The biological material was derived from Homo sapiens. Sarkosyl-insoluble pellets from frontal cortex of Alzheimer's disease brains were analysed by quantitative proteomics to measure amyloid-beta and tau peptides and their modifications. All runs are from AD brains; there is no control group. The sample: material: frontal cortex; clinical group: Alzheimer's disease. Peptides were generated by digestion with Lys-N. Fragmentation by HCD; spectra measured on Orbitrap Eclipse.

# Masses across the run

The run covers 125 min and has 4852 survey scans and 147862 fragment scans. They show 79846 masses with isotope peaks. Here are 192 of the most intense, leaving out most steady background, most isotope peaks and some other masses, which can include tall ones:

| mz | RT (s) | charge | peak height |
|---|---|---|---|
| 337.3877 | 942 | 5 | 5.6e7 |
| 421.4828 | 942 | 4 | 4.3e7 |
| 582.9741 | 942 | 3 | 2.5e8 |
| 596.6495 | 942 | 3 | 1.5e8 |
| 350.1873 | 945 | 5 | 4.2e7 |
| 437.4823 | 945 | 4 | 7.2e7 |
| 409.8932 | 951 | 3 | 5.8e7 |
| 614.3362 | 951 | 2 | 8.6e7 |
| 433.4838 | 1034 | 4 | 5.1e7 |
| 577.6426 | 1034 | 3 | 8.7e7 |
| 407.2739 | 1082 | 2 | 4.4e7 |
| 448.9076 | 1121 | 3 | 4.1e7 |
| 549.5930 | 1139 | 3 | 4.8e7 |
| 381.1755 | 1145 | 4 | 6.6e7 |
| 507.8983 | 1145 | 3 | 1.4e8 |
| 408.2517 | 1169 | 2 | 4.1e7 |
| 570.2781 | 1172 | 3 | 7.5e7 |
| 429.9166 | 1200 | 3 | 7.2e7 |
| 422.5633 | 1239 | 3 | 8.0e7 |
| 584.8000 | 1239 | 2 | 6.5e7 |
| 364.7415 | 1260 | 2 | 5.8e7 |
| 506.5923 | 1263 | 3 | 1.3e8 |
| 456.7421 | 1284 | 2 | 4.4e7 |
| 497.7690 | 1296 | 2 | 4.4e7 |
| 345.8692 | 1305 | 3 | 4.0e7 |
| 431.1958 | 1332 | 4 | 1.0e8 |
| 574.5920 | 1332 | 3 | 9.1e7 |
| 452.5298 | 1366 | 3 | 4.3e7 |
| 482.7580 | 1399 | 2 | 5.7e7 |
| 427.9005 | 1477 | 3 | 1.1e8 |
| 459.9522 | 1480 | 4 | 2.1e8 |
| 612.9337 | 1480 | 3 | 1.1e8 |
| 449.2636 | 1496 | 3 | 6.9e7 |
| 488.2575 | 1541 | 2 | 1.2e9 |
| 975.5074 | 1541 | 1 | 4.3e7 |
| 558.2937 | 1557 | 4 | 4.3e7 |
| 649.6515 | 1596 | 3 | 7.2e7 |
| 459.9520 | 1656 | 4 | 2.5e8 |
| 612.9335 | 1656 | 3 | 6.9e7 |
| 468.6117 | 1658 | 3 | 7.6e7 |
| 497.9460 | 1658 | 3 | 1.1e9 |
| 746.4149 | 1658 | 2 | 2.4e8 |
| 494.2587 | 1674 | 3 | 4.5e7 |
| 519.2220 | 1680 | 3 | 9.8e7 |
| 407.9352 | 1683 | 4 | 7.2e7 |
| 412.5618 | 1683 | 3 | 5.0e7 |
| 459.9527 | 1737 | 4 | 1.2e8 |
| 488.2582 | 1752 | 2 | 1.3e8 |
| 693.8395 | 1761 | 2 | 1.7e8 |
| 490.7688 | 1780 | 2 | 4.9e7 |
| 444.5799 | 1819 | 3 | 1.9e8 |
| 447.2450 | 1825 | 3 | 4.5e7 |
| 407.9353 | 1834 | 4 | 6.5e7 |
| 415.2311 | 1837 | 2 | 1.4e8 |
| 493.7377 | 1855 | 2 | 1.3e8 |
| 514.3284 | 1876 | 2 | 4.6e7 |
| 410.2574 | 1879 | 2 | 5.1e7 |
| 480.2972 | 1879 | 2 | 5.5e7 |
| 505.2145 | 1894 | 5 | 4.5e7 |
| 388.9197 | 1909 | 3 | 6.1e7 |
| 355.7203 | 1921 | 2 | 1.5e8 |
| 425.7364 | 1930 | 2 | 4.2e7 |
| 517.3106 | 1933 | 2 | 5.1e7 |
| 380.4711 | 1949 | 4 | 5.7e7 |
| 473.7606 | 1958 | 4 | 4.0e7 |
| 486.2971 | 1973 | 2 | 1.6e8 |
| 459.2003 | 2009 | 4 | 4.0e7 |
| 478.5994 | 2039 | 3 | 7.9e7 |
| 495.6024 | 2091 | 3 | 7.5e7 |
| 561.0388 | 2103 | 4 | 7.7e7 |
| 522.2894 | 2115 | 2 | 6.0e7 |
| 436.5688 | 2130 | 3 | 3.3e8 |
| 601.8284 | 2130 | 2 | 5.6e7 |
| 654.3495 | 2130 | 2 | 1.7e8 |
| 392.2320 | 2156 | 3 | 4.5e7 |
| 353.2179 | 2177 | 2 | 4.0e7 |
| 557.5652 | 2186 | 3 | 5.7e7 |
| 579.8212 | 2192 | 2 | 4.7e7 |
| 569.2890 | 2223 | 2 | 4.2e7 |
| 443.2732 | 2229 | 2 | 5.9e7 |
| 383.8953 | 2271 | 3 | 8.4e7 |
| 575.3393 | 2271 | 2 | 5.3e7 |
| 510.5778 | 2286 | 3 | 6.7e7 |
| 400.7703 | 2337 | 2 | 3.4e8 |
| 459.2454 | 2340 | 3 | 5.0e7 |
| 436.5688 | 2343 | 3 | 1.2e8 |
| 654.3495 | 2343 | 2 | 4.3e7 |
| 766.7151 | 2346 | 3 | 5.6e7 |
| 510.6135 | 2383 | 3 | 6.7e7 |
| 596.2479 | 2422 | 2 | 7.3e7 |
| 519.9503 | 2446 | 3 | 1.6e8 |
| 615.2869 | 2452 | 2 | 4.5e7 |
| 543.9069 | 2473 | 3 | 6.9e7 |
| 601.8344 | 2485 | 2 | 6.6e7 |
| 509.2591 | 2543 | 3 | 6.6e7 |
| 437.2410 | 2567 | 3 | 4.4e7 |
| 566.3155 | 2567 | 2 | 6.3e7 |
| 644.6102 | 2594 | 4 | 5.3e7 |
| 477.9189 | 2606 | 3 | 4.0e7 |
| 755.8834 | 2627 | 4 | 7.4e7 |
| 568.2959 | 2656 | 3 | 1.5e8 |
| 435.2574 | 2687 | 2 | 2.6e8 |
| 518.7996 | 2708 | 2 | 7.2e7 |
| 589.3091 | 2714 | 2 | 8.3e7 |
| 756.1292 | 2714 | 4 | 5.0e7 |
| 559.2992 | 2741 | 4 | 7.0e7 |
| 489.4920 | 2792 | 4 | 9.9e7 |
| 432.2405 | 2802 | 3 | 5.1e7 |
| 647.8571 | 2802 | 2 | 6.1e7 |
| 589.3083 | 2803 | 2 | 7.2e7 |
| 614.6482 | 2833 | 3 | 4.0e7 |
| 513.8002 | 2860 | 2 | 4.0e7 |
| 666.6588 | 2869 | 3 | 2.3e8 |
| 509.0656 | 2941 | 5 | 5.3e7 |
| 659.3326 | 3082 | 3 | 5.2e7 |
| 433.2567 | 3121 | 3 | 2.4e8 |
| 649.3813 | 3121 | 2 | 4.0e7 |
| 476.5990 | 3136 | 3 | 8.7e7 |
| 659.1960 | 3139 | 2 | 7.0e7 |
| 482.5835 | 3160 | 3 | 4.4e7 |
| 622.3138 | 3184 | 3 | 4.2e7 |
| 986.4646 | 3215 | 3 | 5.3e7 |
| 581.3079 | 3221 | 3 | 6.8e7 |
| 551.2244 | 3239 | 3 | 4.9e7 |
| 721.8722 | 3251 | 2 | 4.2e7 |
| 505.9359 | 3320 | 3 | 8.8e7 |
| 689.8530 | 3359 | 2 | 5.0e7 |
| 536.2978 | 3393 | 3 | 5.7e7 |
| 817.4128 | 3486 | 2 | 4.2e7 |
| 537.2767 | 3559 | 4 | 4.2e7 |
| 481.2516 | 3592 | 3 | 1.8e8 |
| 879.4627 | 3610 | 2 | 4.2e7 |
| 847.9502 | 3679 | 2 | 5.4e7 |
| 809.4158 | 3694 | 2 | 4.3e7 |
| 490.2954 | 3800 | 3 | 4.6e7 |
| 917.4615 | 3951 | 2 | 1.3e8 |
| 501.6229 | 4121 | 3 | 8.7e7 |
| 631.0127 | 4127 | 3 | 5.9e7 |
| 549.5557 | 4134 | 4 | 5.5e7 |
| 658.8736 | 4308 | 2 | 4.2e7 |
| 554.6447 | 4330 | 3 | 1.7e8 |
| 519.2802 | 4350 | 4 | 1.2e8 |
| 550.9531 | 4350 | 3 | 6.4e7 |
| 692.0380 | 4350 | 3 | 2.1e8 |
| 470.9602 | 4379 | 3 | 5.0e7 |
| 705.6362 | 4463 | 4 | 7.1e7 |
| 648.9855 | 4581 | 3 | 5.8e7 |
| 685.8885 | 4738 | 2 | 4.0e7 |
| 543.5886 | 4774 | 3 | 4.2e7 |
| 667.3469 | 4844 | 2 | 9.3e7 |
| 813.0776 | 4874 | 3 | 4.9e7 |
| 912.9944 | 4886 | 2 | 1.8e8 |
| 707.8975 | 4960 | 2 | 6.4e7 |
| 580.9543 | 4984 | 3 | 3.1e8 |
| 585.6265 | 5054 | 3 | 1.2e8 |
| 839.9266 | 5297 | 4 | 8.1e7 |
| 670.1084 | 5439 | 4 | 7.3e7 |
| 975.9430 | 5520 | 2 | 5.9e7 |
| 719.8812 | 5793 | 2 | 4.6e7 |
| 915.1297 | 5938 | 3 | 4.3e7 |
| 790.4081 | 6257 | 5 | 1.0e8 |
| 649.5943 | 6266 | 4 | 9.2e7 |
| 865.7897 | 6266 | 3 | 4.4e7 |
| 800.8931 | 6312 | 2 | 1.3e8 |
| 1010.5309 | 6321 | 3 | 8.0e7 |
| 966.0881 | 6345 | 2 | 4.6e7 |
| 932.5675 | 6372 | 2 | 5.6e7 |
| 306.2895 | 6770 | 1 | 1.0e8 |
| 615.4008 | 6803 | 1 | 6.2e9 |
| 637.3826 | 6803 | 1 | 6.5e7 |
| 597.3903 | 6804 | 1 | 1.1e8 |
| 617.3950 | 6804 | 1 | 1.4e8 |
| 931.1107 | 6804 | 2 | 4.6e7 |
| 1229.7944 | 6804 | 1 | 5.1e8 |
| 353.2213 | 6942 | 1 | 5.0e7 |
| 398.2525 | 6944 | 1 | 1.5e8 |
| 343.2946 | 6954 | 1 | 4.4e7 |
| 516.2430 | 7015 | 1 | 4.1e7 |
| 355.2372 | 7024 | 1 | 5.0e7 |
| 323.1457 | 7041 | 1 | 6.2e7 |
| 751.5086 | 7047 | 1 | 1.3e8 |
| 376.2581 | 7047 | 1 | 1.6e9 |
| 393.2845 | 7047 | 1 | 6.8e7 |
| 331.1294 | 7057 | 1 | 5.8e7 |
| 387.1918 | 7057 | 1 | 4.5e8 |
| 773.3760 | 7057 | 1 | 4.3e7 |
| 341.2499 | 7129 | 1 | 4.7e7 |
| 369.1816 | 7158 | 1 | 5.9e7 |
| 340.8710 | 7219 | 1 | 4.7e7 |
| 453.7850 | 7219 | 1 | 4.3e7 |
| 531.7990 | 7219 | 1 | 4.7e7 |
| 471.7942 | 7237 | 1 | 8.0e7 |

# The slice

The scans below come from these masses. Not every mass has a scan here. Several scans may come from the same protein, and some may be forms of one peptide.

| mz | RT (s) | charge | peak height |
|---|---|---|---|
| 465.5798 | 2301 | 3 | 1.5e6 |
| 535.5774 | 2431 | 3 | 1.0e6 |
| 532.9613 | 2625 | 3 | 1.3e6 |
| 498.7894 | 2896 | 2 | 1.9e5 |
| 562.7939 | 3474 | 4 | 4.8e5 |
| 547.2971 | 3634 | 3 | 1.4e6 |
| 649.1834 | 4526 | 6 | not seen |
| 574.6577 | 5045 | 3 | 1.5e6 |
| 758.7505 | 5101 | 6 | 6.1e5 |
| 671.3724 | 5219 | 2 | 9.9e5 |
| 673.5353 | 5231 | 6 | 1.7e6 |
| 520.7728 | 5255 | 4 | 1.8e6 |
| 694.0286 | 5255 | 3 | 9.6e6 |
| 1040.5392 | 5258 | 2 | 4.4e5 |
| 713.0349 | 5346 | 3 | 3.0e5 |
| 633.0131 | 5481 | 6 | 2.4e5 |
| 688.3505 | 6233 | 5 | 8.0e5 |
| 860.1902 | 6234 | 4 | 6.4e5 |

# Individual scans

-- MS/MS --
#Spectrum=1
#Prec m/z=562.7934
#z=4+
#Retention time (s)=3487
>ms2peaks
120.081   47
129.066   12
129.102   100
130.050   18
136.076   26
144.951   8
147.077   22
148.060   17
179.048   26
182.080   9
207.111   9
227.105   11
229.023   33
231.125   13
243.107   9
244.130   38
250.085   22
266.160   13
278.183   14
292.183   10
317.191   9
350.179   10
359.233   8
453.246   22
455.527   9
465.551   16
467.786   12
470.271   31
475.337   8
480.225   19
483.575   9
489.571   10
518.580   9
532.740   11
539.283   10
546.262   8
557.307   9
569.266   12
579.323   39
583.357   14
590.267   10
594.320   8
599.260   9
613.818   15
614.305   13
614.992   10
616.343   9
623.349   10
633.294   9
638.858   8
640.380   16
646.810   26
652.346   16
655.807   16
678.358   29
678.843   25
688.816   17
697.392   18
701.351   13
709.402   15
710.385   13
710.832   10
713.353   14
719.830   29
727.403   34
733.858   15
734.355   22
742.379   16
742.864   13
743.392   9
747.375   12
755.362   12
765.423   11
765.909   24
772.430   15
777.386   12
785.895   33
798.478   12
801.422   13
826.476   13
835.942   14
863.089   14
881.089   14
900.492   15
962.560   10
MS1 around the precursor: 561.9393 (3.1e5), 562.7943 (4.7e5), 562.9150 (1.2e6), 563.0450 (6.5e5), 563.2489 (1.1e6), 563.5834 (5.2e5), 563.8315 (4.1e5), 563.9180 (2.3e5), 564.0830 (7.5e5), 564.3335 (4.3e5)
Likeliest peptide: KHIAEVSQEVTRSLKDFSSS
Confidence: 90%
Source protein: Syntaxin-binding protein 1 (STXBP1, P61764)
Fragment ions: y11²⁺ 613.818, y13²⁺ 742.379, y14²⁺ 785.895, b2 266.160, b5 579.323, b7 765.423, y13-NH3²⁺ 733.858, imm F 120.081, y13-NH3²⁺+i 734.355

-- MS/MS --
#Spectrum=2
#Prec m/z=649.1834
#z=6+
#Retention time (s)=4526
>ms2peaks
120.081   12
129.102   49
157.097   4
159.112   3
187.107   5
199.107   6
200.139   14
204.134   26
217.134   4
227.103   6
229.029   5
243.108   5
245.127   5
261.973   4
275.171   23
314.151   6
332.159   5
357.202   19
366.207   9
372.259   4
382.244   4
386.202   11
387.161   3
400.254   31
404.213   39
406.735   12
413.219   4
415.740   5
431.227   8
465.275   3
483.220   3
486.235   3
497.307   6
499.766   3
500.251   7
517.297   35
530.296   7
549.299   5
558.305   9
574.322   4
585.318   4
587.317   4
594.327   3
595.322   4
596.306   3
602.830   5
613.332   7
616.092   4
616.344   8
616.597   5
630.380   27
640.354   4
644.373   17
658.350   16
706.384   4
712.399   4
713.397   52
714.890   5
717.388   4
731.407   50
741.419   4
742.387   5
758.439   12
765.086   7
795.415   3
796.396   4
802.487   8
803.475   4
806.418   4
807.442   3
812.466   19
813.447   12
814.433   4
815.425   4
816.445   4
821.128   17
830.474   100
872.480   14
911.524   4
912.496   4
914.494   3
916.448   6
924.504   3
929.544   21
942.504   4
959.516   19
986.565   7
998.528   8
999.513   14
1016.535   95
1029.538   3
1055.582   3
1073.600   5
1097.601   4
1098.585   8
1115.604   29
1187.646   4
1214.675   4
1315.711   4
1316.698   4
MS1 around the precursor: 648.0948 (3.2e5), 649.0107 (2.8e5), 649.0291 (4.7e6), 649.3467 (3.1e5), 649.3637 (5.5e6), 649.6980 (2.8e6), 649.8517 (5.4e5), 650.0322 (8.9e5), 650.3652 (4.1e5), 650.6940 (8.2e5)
Likeliest peptide: unknown
Some peaks fit a peptide that may have been co-isolated: KASIPFSVVGSNQLIEAKG (3+, m/z 649.03): b2 200.139, y2 204.134, y3 275.171, b4 400.254, y4 404.213, b5 497.307, y5 517.297, y6 630.380, b6 644.373, b7 731.407, y7 758.439, b8 830.474, y8 872.480, b9 929.544, y9 959.516, b10 986.565, y10 1016.535, b11 1073.600, y11 1115.604, b12 1187.646, y12 1214.675

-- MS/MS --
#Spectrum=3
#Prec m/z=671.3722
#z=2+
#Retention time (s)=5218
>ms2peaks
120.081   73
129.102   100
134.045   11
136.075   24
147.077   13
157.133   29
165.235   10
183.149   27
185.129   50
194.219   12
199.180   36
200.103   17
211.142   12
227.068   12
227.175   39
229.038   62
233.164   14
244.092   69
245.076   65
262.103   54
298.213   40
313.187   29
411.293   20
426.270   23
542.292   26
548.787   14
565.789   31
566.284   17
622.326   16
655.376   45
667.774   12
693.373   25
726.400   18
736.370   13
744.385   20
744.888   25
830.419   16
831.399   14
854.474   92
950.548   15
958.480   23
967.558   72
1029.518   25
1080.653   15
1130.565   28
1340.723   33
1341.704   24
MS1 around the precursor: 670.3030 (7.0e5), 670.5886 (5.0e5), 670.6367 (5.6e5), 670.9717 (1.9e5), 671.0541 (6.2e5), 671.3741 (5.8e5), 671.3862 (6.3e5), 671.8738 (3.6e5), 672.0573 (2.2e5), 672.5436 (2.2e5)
Likeliest peptide: KDNALLAQLIQD
Confidence: 99%
Source protein: Syntaxin-binding protein 1 (STXBP1, P61764)
Fragment ions: y1 134.045, y2 262.103, b5 542.292, b6 655.376, b8 854.474, b9 967.558, y2-H2O 244.092, y2-NH3 245.076, ALL internal 298.213, LAQ internal 313.187, LLAQ internal 426.270

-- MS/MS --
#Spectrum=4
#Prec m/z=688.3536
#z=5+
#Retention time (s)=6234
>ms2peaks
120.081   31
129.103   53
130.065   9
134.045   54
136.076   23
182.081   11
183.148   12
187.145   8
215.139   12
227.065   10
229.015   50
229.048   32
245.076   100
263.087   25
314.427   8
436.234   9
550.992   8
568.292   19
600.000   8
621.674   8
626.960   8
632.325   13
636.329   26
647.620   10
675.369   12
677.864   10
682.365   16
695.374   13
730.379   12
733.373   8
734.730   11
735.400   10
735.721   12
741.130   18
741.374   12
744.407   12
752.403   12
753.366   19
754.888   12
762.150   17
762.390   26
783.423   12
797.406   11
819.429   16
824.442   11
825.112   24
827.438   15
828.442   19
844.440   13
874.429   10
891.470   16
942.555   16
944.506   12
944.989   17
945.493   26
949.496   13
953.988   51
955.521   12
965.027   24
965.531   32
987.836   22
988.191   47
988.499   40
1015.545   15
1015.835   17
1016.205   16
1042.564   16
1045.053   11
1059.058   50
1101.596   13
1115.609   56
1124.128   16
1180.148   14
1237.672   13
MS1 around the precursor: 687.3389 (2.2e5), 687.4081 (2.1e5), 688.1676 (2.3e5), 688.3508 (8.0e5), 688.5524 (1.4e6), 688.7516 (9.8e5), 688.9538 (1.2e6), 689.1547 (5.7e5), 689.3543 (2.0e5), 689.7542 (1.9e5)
Likeliest peptide: KERISEQTYQLSRWTPIIKDIMEDTIED
Confidence: 90%
Source protein: Syntaxin-binding protein 1 (STXBP1, P61764)
Fragment ions: y1 134.045, y2 263.087, b7²⁺ 436.234, b9²⁺ 568.292, b10²⁺ 632.325, b15²⁺ 953.988, b15³⁺ 636.329, b17²⁺ 1059.058, b18²⁺ 1115.609, b20³⁺ 825.112, b23³⁺ 949.496, b24³⁺ 987.836, y2-H2O 245.076, b15-H2O²⁺ 944.989, imm Y 136.076, b15-H2O²⁺+i 945.493

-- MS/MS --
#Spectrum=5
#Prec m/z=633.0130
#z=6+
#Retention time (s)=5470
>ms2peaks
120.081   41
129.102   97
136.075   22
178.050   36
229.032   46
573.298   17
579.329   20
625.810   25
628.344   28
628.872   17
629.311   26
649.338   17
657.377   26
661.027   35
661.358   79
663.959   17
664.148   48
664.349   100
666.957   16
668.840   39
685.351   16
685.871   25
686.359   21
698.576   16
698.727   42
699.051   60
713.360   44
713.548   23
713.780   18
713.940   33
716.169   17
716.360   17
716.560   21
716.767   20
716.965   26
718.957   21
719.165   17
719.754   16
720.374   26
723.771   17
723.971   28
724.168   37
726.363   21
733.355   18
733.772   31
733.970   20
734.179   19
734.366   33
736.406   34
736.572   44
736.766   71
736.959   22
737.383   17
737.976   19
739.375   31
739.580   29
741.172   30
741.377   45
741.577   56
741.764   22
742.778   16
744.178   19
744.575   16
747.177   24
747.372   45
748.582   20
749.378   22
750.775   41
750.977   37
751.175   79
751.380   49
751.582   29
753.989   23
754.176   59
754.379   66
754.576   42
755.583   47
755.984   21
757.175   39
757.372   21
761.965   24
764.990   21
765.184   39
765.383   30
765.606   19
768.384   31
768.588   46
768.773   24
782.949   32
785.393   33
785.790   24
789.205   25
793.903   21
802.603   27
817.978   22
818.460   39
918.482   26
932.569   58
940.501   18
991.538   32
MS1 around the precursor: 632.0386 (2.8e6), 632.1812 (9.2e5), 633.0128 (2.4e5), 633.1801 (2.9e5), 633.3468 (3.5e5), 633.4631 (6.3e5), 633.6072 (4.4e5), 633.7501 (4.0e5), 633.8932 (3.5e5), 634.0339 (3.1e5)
Likeliest peptide: KLIQHAQIPPEDSEIITNMAHLGVPIVTDSTLRR
Confidence: 90%
Source protein: Syntaxin-binding protein 1 (STXBP1, P61764)
Fragment ions: y10²⁺ 579.329, y11²⁺ 628.872, y12²⁺ 657.377, y15²⁺ 817.978, y17²⁺ 940.501, y18³⁺ 661.027, y19³⁺ 698.727, y20³⁺ 736.406, b8 932.569, b12²⁺ 685.871, b14²⁺ 793.903, b19³⁺ 720.374, b14-NH3²⁺ 785.393, y18³⁺+i 661.358

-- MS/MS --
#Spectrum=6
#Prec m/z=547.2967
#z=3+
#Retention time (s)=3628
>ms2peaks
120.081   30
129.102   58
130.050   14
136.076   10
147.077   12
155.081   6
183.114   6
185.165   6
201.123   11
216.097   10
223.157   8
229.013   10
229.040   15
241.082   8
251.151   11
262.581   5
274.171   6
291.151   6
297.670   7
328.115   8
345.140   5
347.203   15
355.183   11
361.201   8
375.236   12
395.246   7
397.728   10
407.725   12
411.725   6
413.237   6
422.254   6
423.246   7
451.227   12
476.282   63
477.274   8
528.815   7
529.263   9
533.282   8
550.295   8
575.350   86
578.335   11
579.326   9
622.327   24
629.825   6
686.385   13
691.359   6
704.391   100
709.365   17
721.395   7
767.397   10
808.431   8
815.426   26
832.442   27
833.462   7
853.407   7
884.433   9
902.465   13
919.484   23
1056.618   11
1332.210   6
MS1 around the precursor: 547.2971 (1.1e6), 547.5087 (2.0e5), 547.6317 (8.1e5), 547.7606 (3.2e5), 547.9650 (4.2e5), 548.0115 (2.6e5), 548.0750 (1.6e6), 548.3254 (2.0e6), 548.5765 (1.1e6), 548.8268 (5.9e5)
Likeliest peptide: (carb)-KHIAEVSQEVTRSL
Confidence: 40%
Lower-ranked matches: K(carb)HIAEVSQEVTRSL (confidence 20%)
The fragments leave the site open.
Source protein: Syntaxin-binding protein 1 (STXBP1, P61764), if the peptide is right
Fragment ions (best match): y3 375.236, y4 476.282, y5 575.350, y6 704.391, y7 832.442, y8 919.484, b3 422.254, b5 622.327, b6 721.395, b6²⁺ 361.201, b7 808.431, y2-H2O 201.123, y6-H2O 686.385, y7-NH3 815.426, y7-H2O²⁺ 407.725, y8-NH3 902.465, SQ internal 216.097, HI-CO internal 223.157, HI internal 251.151, SQE internal 345.140, IAEV internal 413.237, HIAE internal 451.227

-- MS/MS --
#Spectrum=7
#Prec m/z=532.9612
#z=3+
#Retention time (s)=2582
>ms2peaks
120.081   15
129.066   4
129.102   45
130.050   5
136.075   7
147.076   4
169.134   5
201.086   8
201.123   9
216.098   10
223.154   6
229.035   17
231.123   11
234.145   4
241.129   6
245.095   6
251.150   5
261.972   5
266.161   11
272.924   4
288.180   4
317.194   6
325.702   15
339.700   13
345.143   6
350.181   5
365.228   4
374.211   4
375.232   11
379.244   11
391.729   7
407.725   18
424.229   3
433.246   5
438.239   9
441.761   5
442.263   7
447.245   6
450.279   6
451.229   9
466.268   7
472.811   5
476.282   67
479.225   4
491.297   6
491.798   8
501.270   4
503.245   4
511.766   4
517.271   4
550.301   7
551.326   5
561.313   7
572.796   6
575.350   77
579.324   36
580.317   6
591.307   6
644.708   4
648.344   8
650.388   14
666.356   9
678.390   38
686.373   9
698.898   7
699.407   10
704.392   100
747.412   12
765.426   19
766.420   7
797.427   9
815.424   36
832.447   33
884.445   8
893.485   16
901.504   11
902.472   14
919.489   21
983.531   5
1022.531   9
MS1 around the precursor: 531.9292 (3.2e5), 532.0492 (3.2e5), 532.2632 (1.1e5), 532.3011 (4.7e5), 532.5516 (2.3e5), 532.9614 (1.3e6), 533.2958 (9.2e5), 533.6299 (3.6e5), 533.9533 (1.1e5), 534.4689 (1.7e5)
Against scan 1, this peptide measures about 651.28 Da lighter. The peaks in common include scan 1's b2, b5 and b7. Moved by the same mass, divided by the ion's charge: scan 1's y11²⁺ to 288.180 (y5²⁺ here).
Likeliest peptide: KHIAEVSQEVTRSL
Confidence: 99%
Source protein: Syntaxin-binding protein 1 (STXBP1, P61764)
Fragment ions: y3 375.232, y4 476.282, y5 575.350, y5²⁺ 288.180, y6 704.392, y7 832.447, y8 919.489, y12²⁺ 666.356, b2 266.161, b3 379.244, b4 450.279, b5 579.324, b6 678.390, b6²⁺ 339.700, b7 765.426, b8 893.485, b8²⁺ 447.245, b9 1022.531, b9²⁺ 511.766, y2-H2O 201.123, y6-H2O 686.373, y7-NH3 815.424, y7-H2O²⁺ 407.725, y9-NH3²⁺ 501.270, b5-H2O 561.313, b7-H2O 747.412, b7-H2O²⁺ 374.211, b8-H2O²⁺ 438.239, b9-NH3²⁺ 503.245, a5 551.326, AE internal 201.086, SQ internal 216.098, HI-CO internal 223.154, HI internal 251.150, SQE internal 345.143, HIAE internal 451.229

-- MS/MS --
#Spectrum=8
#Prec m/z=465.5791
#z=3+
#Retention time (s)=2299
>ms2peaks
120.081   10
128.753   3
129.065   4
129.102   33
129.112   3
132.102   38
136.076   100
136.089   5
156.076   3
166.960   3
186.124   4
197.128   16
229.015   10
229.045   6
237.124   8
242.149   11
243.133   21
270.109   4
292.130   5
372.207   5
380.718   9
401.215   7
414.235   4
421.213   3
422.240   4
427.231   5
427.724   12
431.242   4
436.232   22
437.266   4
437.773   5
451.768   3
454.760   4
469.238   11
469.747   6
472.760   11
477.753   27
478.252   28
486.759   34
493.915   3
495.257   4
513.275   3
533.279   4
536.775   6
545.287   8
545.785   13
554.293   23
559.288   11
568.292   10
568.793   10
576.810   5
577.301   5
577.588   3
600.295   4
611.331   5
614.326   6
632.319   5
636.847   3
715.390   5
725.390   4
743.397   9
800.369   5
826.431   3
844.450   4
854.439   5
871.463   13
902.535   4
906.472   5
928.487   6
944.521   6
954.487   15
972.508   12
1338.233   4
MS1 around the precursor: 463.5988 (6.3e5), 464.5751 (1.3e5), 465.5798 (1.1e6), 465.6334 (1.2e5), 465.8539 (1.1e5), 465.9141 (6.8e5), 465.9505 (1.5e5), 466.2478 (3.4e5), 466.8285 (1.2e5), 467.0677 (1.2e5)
Against scan 4, the neutral mass is about 2043.02 Da lighter. The peaks in common include that scan's b7²⁺, b9²⁺ and b10²⁺.
Likeliest peptide: KERISEQTYQL
Confidence: 99%
Source protein: Syntaxin-binding protein 1 (STXBP1, P61764)
Fragment ions: y1 132.102, b6 743.397, b6²⁺ 372.207, b7 871.463, b7²⁺ 436.232, b8 972.508, b8²⁺ 486.759, b9²⁺ 568.292, b10²⁺ 632.319, y2-H2O 242.149, y2-NH3 243.133, b6-H2O 725.390, b7-NH3 854.439, b7-H2O²⁺ 427.231, b7-NH3²⁺ 427.724, b8-H2O²⁺ 477.753, b9-H2O²⁺ 559.288, a8 944.521, YQ internal 292.130, imm R 129.112, imm Y 136.076, b8-H2O²⁺+i 478.252, b9²⁺+i 568.793

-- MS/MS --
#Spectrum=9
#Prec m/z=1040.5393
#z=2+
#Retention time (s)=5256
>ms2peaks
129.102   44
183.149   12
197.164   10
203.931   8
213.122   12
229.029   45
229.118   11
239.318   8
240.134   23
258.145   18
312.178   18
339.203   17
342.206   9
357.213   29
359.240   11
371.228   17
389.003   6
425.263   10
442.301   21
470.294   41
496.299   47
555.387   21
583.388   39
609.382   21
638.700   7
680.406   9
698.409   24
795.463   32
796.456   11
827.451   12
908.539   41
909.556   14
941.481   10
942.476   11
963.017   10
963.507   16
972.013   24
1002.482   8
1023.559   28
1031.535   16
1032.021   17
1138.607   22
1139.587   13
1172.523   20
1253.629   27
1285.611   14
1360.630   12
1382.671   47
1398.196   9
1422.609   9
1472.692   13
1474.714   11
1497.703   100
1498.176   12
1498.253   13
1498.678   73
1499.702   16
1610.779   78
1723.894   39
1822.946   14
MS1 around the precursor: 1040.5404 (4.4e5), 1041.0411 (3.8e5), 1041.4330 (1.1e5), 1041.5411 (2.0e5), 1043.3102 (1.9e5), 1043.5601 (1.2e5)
Likeliest peptide: KEVLLDEDDDLWIALRH
Confidence: 99%
Source protein: Syntaxin-binding protein 1 (STXBP1, P61764)
Fragment ions: y2 312.178, y3 425.263, y4 496.299, y5 609.382, y6 795.463, y7 908.539, y8 1023.559, y9 1138.607, y10 1253.629, y11 1382.671, y12 1497.703, y13 1610.779, y15 1822.946, b2 258.145, b3 357.213, b4 470.294, b5 583.388, b6 698.409, b7 827.451, b8 942.476, b10 1172.523, b11 1285.611, b16²⁺ 963.017, b2-H2O 240.134, b3-H2O 339.203, b6-H2O 680.406, a4 442.301, a5 555.387, precursor-H2O²⁺ 1031.535, precursor-NH3²⁺ 1032.021, EV internal 229.118

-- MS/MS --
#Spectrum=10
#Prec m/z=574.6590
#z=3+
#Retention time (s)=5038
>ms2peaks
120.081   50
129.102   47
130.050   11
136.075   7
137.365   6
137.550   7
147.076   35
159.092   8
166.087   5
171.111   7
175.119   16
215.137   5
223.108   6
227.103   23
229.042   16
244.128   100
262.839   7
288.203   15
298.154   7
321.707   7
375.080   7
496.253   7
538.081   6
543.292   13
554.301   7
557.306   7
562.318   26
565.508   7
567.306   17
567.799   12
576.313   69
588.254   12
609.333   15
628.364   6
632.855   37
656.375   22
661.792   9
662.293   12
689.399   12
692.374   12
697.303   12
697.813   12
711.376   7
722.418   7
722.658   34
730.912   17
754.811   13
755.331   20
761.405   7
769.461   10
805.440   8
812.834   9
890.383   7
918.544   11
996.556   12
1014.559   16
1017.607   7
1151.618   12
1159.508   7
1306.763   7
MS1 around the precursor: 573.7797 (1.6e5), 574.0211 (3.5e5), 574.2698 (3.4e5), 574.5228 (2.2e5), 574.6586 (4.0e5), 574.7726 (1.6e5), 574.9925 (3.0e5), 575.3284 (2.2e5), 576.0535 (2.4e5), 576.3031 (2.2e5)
Likeliest peptide: KWEVLIGSTHILTPQ
Confidence: 99%
Source protein: Syntaxin-binding protein 1 (STXBP1, P61764)
Fragment ions: y1 147.076, y2 244.128, b4 543.292, b5 656.375, b6 769.461, b9 1014.559, b10 1151.618, b10²⁺ 576.313, b11²⁺ 632.855, b12²⁺ 689.399, y1-NH3 130.050, y2-NH3 227.103, b2-NH3 298.154, b9-H2O 996.556, b10-H2O²⁺ 567.306, b10-NH3²⁺ 567.799, b13-H2O²⁺ 730.912, IG internal 171.111, LT internal 215.137, imm W 159.092

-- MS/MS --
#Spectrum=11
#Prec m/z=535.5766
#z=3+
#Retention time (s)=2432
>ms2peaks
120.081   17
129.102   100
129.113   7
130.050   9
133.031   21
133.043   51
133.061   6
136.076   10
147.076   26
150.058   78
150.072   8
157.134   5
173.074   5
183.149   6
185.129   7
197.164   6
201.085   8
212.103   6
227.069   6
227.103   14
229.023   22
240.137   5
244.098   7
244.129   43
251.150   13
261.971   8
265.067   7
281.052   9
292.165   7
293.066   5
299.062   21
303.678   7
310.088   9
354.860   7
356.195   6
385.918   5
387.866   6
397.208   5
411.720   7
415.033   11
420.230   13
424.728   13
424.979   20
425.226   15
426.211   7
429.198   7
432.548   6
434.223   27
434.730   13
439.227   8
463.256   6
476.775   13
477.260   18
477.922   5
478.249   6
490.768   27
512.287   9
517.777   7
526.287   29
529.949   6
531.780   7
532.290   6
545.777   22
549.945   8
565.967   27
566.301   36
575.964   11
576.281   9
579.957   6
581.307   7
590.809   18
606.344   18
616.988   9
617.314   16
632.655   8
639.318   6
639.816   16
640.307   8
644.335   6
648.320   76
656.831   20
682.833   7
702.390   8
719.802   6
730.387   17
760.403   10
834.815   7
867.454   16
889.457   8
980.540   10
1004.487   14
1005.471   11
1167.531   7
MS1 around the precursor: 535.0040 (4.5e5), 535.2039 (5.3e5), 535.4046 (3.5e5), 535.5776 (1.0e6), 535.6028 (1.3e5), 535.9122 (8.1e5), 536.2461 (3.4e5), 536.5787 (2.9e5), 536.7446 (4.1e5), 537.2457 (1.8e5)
Likeliest peptide: KYSTHLHLAEDC(cam)M
Confidence: 99%
Source protein: Syntaxin-binding protein 1 (STXBP1, P61764)
Fragment ions: y1 150.058, y2 310.088, b2 292.165, b6 730.387, b7²⁺ 434.223, b8²⁺ 490.768, b9²⁺ 526.287, b10²⁺ 590.809, b11²⁺ 648.320, b9-NH3²⁺ 517.777, b11-H2O²⁺ 639.318, a6 702.390, LAED internal 429.198, STHL internal 439.227, imm C(cam) 133.043, imm Y 136.076

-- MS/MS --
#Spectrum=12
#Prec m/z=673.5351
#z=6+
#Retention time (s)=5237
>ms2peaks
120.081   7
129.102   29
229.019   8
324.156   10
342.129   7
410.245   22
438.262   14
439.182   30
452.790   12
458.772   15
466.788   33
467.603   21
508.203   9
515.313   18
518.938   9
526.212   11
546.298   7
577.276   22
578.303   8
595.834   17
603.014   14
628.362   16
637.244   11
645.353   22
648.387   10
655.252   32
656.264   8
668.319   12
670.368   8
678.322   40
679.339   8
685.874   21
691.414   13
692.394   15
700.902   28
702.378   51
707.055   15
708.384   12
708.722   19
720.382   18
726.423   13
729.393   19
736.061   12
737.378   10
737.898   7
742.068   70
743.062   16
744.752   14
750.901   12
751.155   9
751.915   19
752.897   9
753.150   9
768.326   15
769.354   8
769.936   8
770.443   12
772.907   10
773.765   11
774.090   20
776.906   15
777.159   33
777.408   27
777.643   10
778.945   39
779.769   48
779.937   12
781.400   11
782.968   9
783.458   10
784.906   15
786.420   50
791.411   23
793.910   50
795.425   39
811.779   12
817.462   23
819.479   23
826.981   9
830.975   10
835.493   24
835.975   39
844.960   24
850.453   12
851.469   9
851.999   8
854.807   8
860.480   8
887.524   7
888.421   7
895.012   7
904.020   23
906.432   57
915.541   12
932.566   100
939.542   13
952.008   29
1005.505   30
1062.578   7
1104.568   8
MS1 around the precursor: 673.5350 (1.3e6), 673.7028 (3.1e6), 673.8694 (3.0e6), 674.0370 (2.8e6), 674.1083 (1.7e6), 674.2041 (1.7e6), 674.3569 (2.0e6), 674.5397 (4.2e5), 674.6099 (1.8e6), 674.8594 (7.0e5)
Against scan 5, this peptide measures about 243.13 Da heavier. The peaks in common include scan 5's b8, b12²⁺, b14²⁺ and b19³⁺. Shifted by that mass, divided by the ion's charge: scan 5's y10²⁺ to 700.902 (y12²⁺ here), y12²⁺ to 778.945 (y14²⁺ here), y15²⁺ to 939.542 (y17²⁺ here), y18³⁺ to 742.068 (y20³⁺ here), y19³⁺ to 779.769 (y21³⁺ here).
Likeliest peptide: KLIQHAQIPPEDSEIITNMAHLGVPIVTDSTLRRRS
Confidence: 99%
Source protein: Syntaxin-binding protein 1 (STXBP1, P61764)
Fragment ions: y7²⁺ 438.262, y9²⁺ 546.298, y10²⁺ 595.834, y12²⁺ 700.902, y12³⁺ 467.603, y14²⁺ 778.945, y15²⁺ 835.493, y16²⁺ 904.020, y16³⁺ 603.014, y17²⁺ 939.542, y18³⁺ 670.368, y19³⁺ 708.384, y20³⁺ 742.068, y21³⁺ 779.769, y22³⁺ 817.462, y23³⁺ 860.480, b7 819.479, b7²⁺ 410.245, b8 932.566, b8²⁺ 466.788, b9²⁺ 515.313, b11²⁺ 628.362, b12²⁺ 685.874, b13²⁺ 729.393, b14²⁺ 793.910, b15²⁺ 850.453, b19³⁺ 720.382, y12-NH3²⁺ 692.394, y14-H2O²⁺ 769.936, y15-NH3²⁺ 826.981, y16-H2O²⁺ 895.012, b8-NH3 915.541, b14-H2O²⁺ 784.906, PPE internal 324.156, PED internal 342.129, PPED internal 439.182, PPEDS internal 526.212, PPEDSE internal 655.252, y19³⁺+i 708.722, y14-H2O²⁺+i 770.443
Looks chimeric with: KLTGM(ox)AFRVPTANVSVVDLTC(cam)RLE (4+, m/z 674.11): y4 577.276, y5 678.322, y6 791.411, y7 906.432, y8 1005.505, y9 1104.568

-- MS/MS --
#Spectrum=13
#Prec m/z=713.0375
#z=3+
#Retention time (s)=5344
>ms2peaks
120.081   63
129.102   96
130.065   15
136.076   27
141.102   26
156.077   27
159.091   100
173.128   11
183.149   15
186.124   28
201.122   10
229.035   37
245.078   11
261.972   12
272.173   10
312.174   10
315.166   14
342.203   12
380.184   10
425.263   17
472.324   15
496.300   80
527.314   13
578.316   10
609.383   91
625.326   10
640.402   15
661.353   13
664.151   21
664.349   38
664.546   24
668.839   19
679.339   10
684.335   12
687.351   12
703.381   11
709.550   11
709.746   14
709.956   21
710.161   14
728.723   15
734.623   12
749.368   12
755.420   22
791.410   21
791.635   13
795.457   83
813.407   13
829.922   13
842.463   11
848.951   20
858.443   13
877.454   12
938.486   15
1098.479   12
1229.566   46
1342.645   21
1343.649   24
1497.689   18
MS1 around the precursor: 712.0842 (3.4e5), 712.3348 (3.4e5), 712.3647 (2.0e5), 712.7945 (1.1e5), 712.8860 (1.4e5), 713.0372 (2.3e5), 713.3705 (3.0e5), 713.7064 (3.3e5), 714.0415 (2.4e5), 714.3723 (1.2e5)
Likeliest peptide: KE(cam)VLLDEDDDLWIALRH
Confidence: 45%
Lower-ranked matches: K(cam)EVLLDEDDDLWIALRH (confidence 20%); (cam)-KEVLLDEDDDLWIALRH (confidence 5%)
The fragments leave the site open.
Source protein: Syntaxin-binding protein 1 (STXBP1, P61764), if the peptide is right
Fragment ions (best match): y1 156.077, y2 312.174, y3 425.263, y4 496.300, y5 609.383, y6 795.457, y12 1497.689, b2 315.166, b4 527.314, b5 640.402, b6 755.420, b10 1229.566, b11 1342.645, LLD internal 342.203, imm W 159.091, b11+i 1343.649

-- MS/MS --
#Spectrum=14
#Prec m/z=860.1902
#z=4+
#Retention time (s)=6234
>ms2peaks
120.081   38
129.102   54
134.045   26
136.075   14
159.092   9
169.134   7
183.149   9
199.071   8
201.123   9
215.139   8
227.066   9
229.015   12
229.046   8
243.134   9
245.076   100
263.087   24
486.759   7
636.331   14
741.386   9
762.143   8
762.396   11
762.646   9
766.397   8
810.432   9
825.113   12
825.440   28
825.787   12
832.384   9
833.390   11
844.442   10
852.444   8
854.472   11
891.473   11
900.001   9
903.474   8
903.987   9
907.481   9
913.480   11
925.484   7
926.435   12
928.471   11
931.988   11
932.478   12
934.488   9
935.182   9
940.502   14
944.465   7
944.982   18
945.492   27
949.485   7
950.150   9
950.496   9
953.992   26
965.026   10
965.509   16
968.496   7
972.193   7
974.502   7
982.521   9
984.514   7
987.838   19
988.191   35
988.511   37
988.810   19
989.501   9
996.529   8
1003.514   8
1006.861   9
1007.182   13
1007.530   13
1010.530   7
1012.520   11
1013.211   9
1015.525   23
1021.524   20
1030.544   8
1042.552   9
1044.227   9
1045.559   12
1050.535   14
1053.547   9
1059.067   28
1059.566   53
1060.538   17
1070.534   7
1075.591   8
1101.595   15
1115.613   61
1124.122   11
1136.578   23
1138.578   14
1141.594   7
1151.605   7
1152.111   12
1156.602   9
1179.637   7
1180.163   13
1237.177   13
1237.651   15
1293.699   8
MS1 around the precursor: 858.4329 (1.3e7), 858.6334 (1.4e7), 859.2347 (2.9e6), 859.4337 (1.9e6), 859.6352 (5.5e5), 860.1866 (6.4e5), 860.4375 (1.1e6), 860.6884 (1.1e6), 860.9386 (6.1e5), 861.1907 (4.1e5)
Same neutral mass as scan 4, at another charge and at about the same time. Shared peaks include that scan's b15³⁺, b17²⁺, b18²⁺, b20³⁺, b23³⁺, b24³⁺, y1 and y2.
Likeliest peptide: KERISEQTYQLSRWTPIIKDIMEDTIED
Confidence: 99%
Source protein: Syntaxin-binding protein 1 (STXBP1, P61764)
Fragment ions: y1 134.045, y2 263.087, b8²⁺ 486.759, b13²⁺ 810.432, b14²⁺ 903.474, b15²⁺ 953.992, b15³⁺ 636.331, b17²⁺ 1059.067, b18²⁺ 1115.613, b19²⁺ 1179.637, b20²⁺ 1237.177, b20³⁺ 825.113, b21²⁺ 1293.699, b23³⁺ 949.485, b24³⁺ 987.838, b25³⁺ 1021.524, y2-H2O 245.076, b15-H2O²⁺ 944.982, b15-NH3²⁺ 945.492, b17-NH3²⁺ 1050.535, imm Y 136.075, imm W 159.092, b20³⁺+i 825.440, b17²⁺+i 1059.566

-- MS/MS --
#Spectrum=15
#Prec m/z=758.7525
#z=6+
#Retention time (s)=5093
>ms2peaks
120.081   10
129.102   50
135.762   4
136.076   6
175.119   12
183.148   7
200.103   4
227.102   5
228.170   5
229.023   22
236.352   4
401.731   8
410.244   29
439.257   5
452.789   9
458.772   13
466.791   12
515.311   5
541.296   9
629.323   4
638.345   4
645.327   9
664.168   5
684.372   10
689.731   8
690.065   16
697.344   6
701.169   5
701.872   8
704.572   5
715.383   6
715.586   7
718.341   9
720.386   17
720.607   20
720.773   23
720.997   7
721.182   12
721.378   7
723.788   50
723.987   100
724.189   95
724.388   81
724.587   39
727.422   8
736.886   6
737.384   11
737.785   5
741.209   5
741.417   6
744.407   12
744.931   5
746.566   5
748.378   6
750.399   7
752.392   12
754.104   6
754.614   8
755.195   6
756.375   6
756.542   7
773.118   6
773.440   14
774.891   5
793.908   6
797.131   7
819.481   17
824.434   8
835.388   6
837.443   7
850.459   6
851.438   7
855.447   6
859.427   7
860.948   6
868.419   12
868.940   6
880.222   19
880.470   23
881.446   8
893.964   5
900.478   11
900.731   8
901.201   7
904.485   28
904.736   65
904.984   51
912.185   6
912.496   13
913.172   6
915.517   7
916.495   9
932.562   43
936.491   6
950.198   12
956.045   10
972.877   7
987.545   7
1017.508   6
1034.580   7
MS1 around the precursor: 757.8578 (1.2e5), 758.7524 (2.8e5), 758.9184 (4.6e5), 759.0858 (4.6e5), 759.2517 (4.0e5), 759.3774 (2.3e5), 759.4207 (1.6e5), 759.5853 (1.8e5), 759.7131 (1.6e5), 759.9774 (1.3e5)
Likeliest peptide: KLIQHAQIPPEDSEIITNMAHLGVPIVTDSTLRRRSKPER with an M+1 precursor
Confidence: 85%
Source protein: Syntaxin-binding protein 1 (STXBP1, P61764)
Fragment ions: y1 175.119, y16²⁺ 956.045, y18³⁺ 689.731, y19³⁺ 727.422, y20³⁺ 773.118, y24³⁺ 912.185, y26³⁺ 987.545, b7 819.481, b7²⁺ 410.244, b8 932.562, b8²⁺ 466.791, b9²⁺ 515.311, b14²⁺ 793.908, b15²⁺ 850.459, b19³⁺ 720.386, b7-NH3²⁺ 401.731, y18³⁺+i 690.065

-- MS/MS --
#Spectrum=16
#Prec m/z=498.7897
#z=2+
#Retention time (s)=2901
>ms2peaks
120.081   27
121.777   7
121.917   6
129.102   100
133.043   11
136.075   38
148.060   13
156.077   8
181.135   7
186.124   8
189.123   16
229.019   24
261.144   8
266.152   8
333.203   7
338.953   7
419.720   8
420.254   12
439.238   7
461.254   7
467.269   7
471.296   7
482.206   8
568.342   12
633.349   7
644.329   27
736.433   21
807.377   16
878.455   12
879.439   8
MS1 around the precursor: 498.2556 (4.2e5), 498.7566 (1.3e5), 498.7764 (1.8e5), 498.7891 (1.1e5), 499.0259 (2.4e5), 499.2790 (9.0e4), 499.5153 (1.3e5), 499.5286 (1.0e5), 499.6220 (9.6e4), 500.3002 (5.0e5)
Likeliest peptide: KGTLPPAALE
Confidence: 75%
Lower-ranked matches: KSLAAPPALE (confidence 15%)
The evidence is split between these peptides.
Fragment ions (best match): y1 148.060, y2 261.144, b2 186.124, b7²⁺ 333.203, b8 736.433

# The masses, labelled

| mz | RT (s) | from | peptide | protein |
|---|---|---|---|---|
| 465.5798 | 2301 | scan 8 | KERISEQTYQL | STXBP1 |
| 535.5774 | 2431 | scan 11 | KYSTHLHLAEDC(cam)M | STXBP1 |
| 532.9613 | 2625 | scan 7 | KHIAEVSQEVTRSL | STXBP1 |
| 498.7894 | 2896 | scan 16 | KGTLPPAALE (uncertain) | - |
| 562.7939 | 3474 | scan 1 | KHIAEVSQEVTRSLKDFSSS | STXBP1 |
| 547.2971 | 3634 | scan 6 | (carb)-KHIAEVSQEVTRSL (only a guess) | STXBP1, if the peptide is right |
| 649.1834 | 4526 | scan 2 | not assigned | - |
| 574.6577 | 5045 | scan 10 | KWEVLIGSTHILTPQ | STXBP1 |
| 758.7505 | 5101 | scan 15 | KLIQHAQIPPEDSEIITNMAHLGVPIVTDSTLRRRSKPER with an M+1 precursor | STXBP1 |
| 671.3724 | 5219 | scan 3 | KDNALLAQLIQD | STXBP1 |
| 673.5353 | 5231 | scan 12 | KLIQHAQIPPEDSEIITNMAHLGVPIVTDSTLRRRS | STXBP1 |
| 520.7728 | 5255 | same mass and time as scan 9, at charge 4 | KEVLLDEDDDLWIALRH | STXBP1 |
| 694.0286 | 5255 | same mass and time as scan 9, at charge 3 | KEVLLDEDDDLWIALRH | STXBP1 |
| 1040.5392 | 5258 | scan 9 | KEVLLDEDDDLWIALRH | STXBP1 |
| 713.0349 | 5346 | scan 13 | KE(cam)VLLDEDDDLWIALRH (only a guess) | STXBP1, if the peptide is right |
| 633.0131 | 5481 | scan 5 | KLIQHAQIPPEDSEIITNMAHLGVPIVTDSTLRR | STXBP1 |
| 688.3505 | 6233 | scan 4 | KERISEQTYQLSRWTPIIKDIMEDTIED | STXBP1 |
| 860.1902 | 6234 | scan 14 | KERISEQTYQLSRWTPIIKDIMEDTIED | STXBP1 |

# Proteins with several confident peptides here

- Scans 1, 3, 4, 5, 7, 8, 9, 10, 11, 12, 14 and 15: 11 peptides of Syntaxin-binding protein 1 (STXBP1, P61764). These scans cover residues 196-207, 277-313, 343-355, 425-492 and 562-576 of its 594 residues. Scans 6 and 13 may belong here too.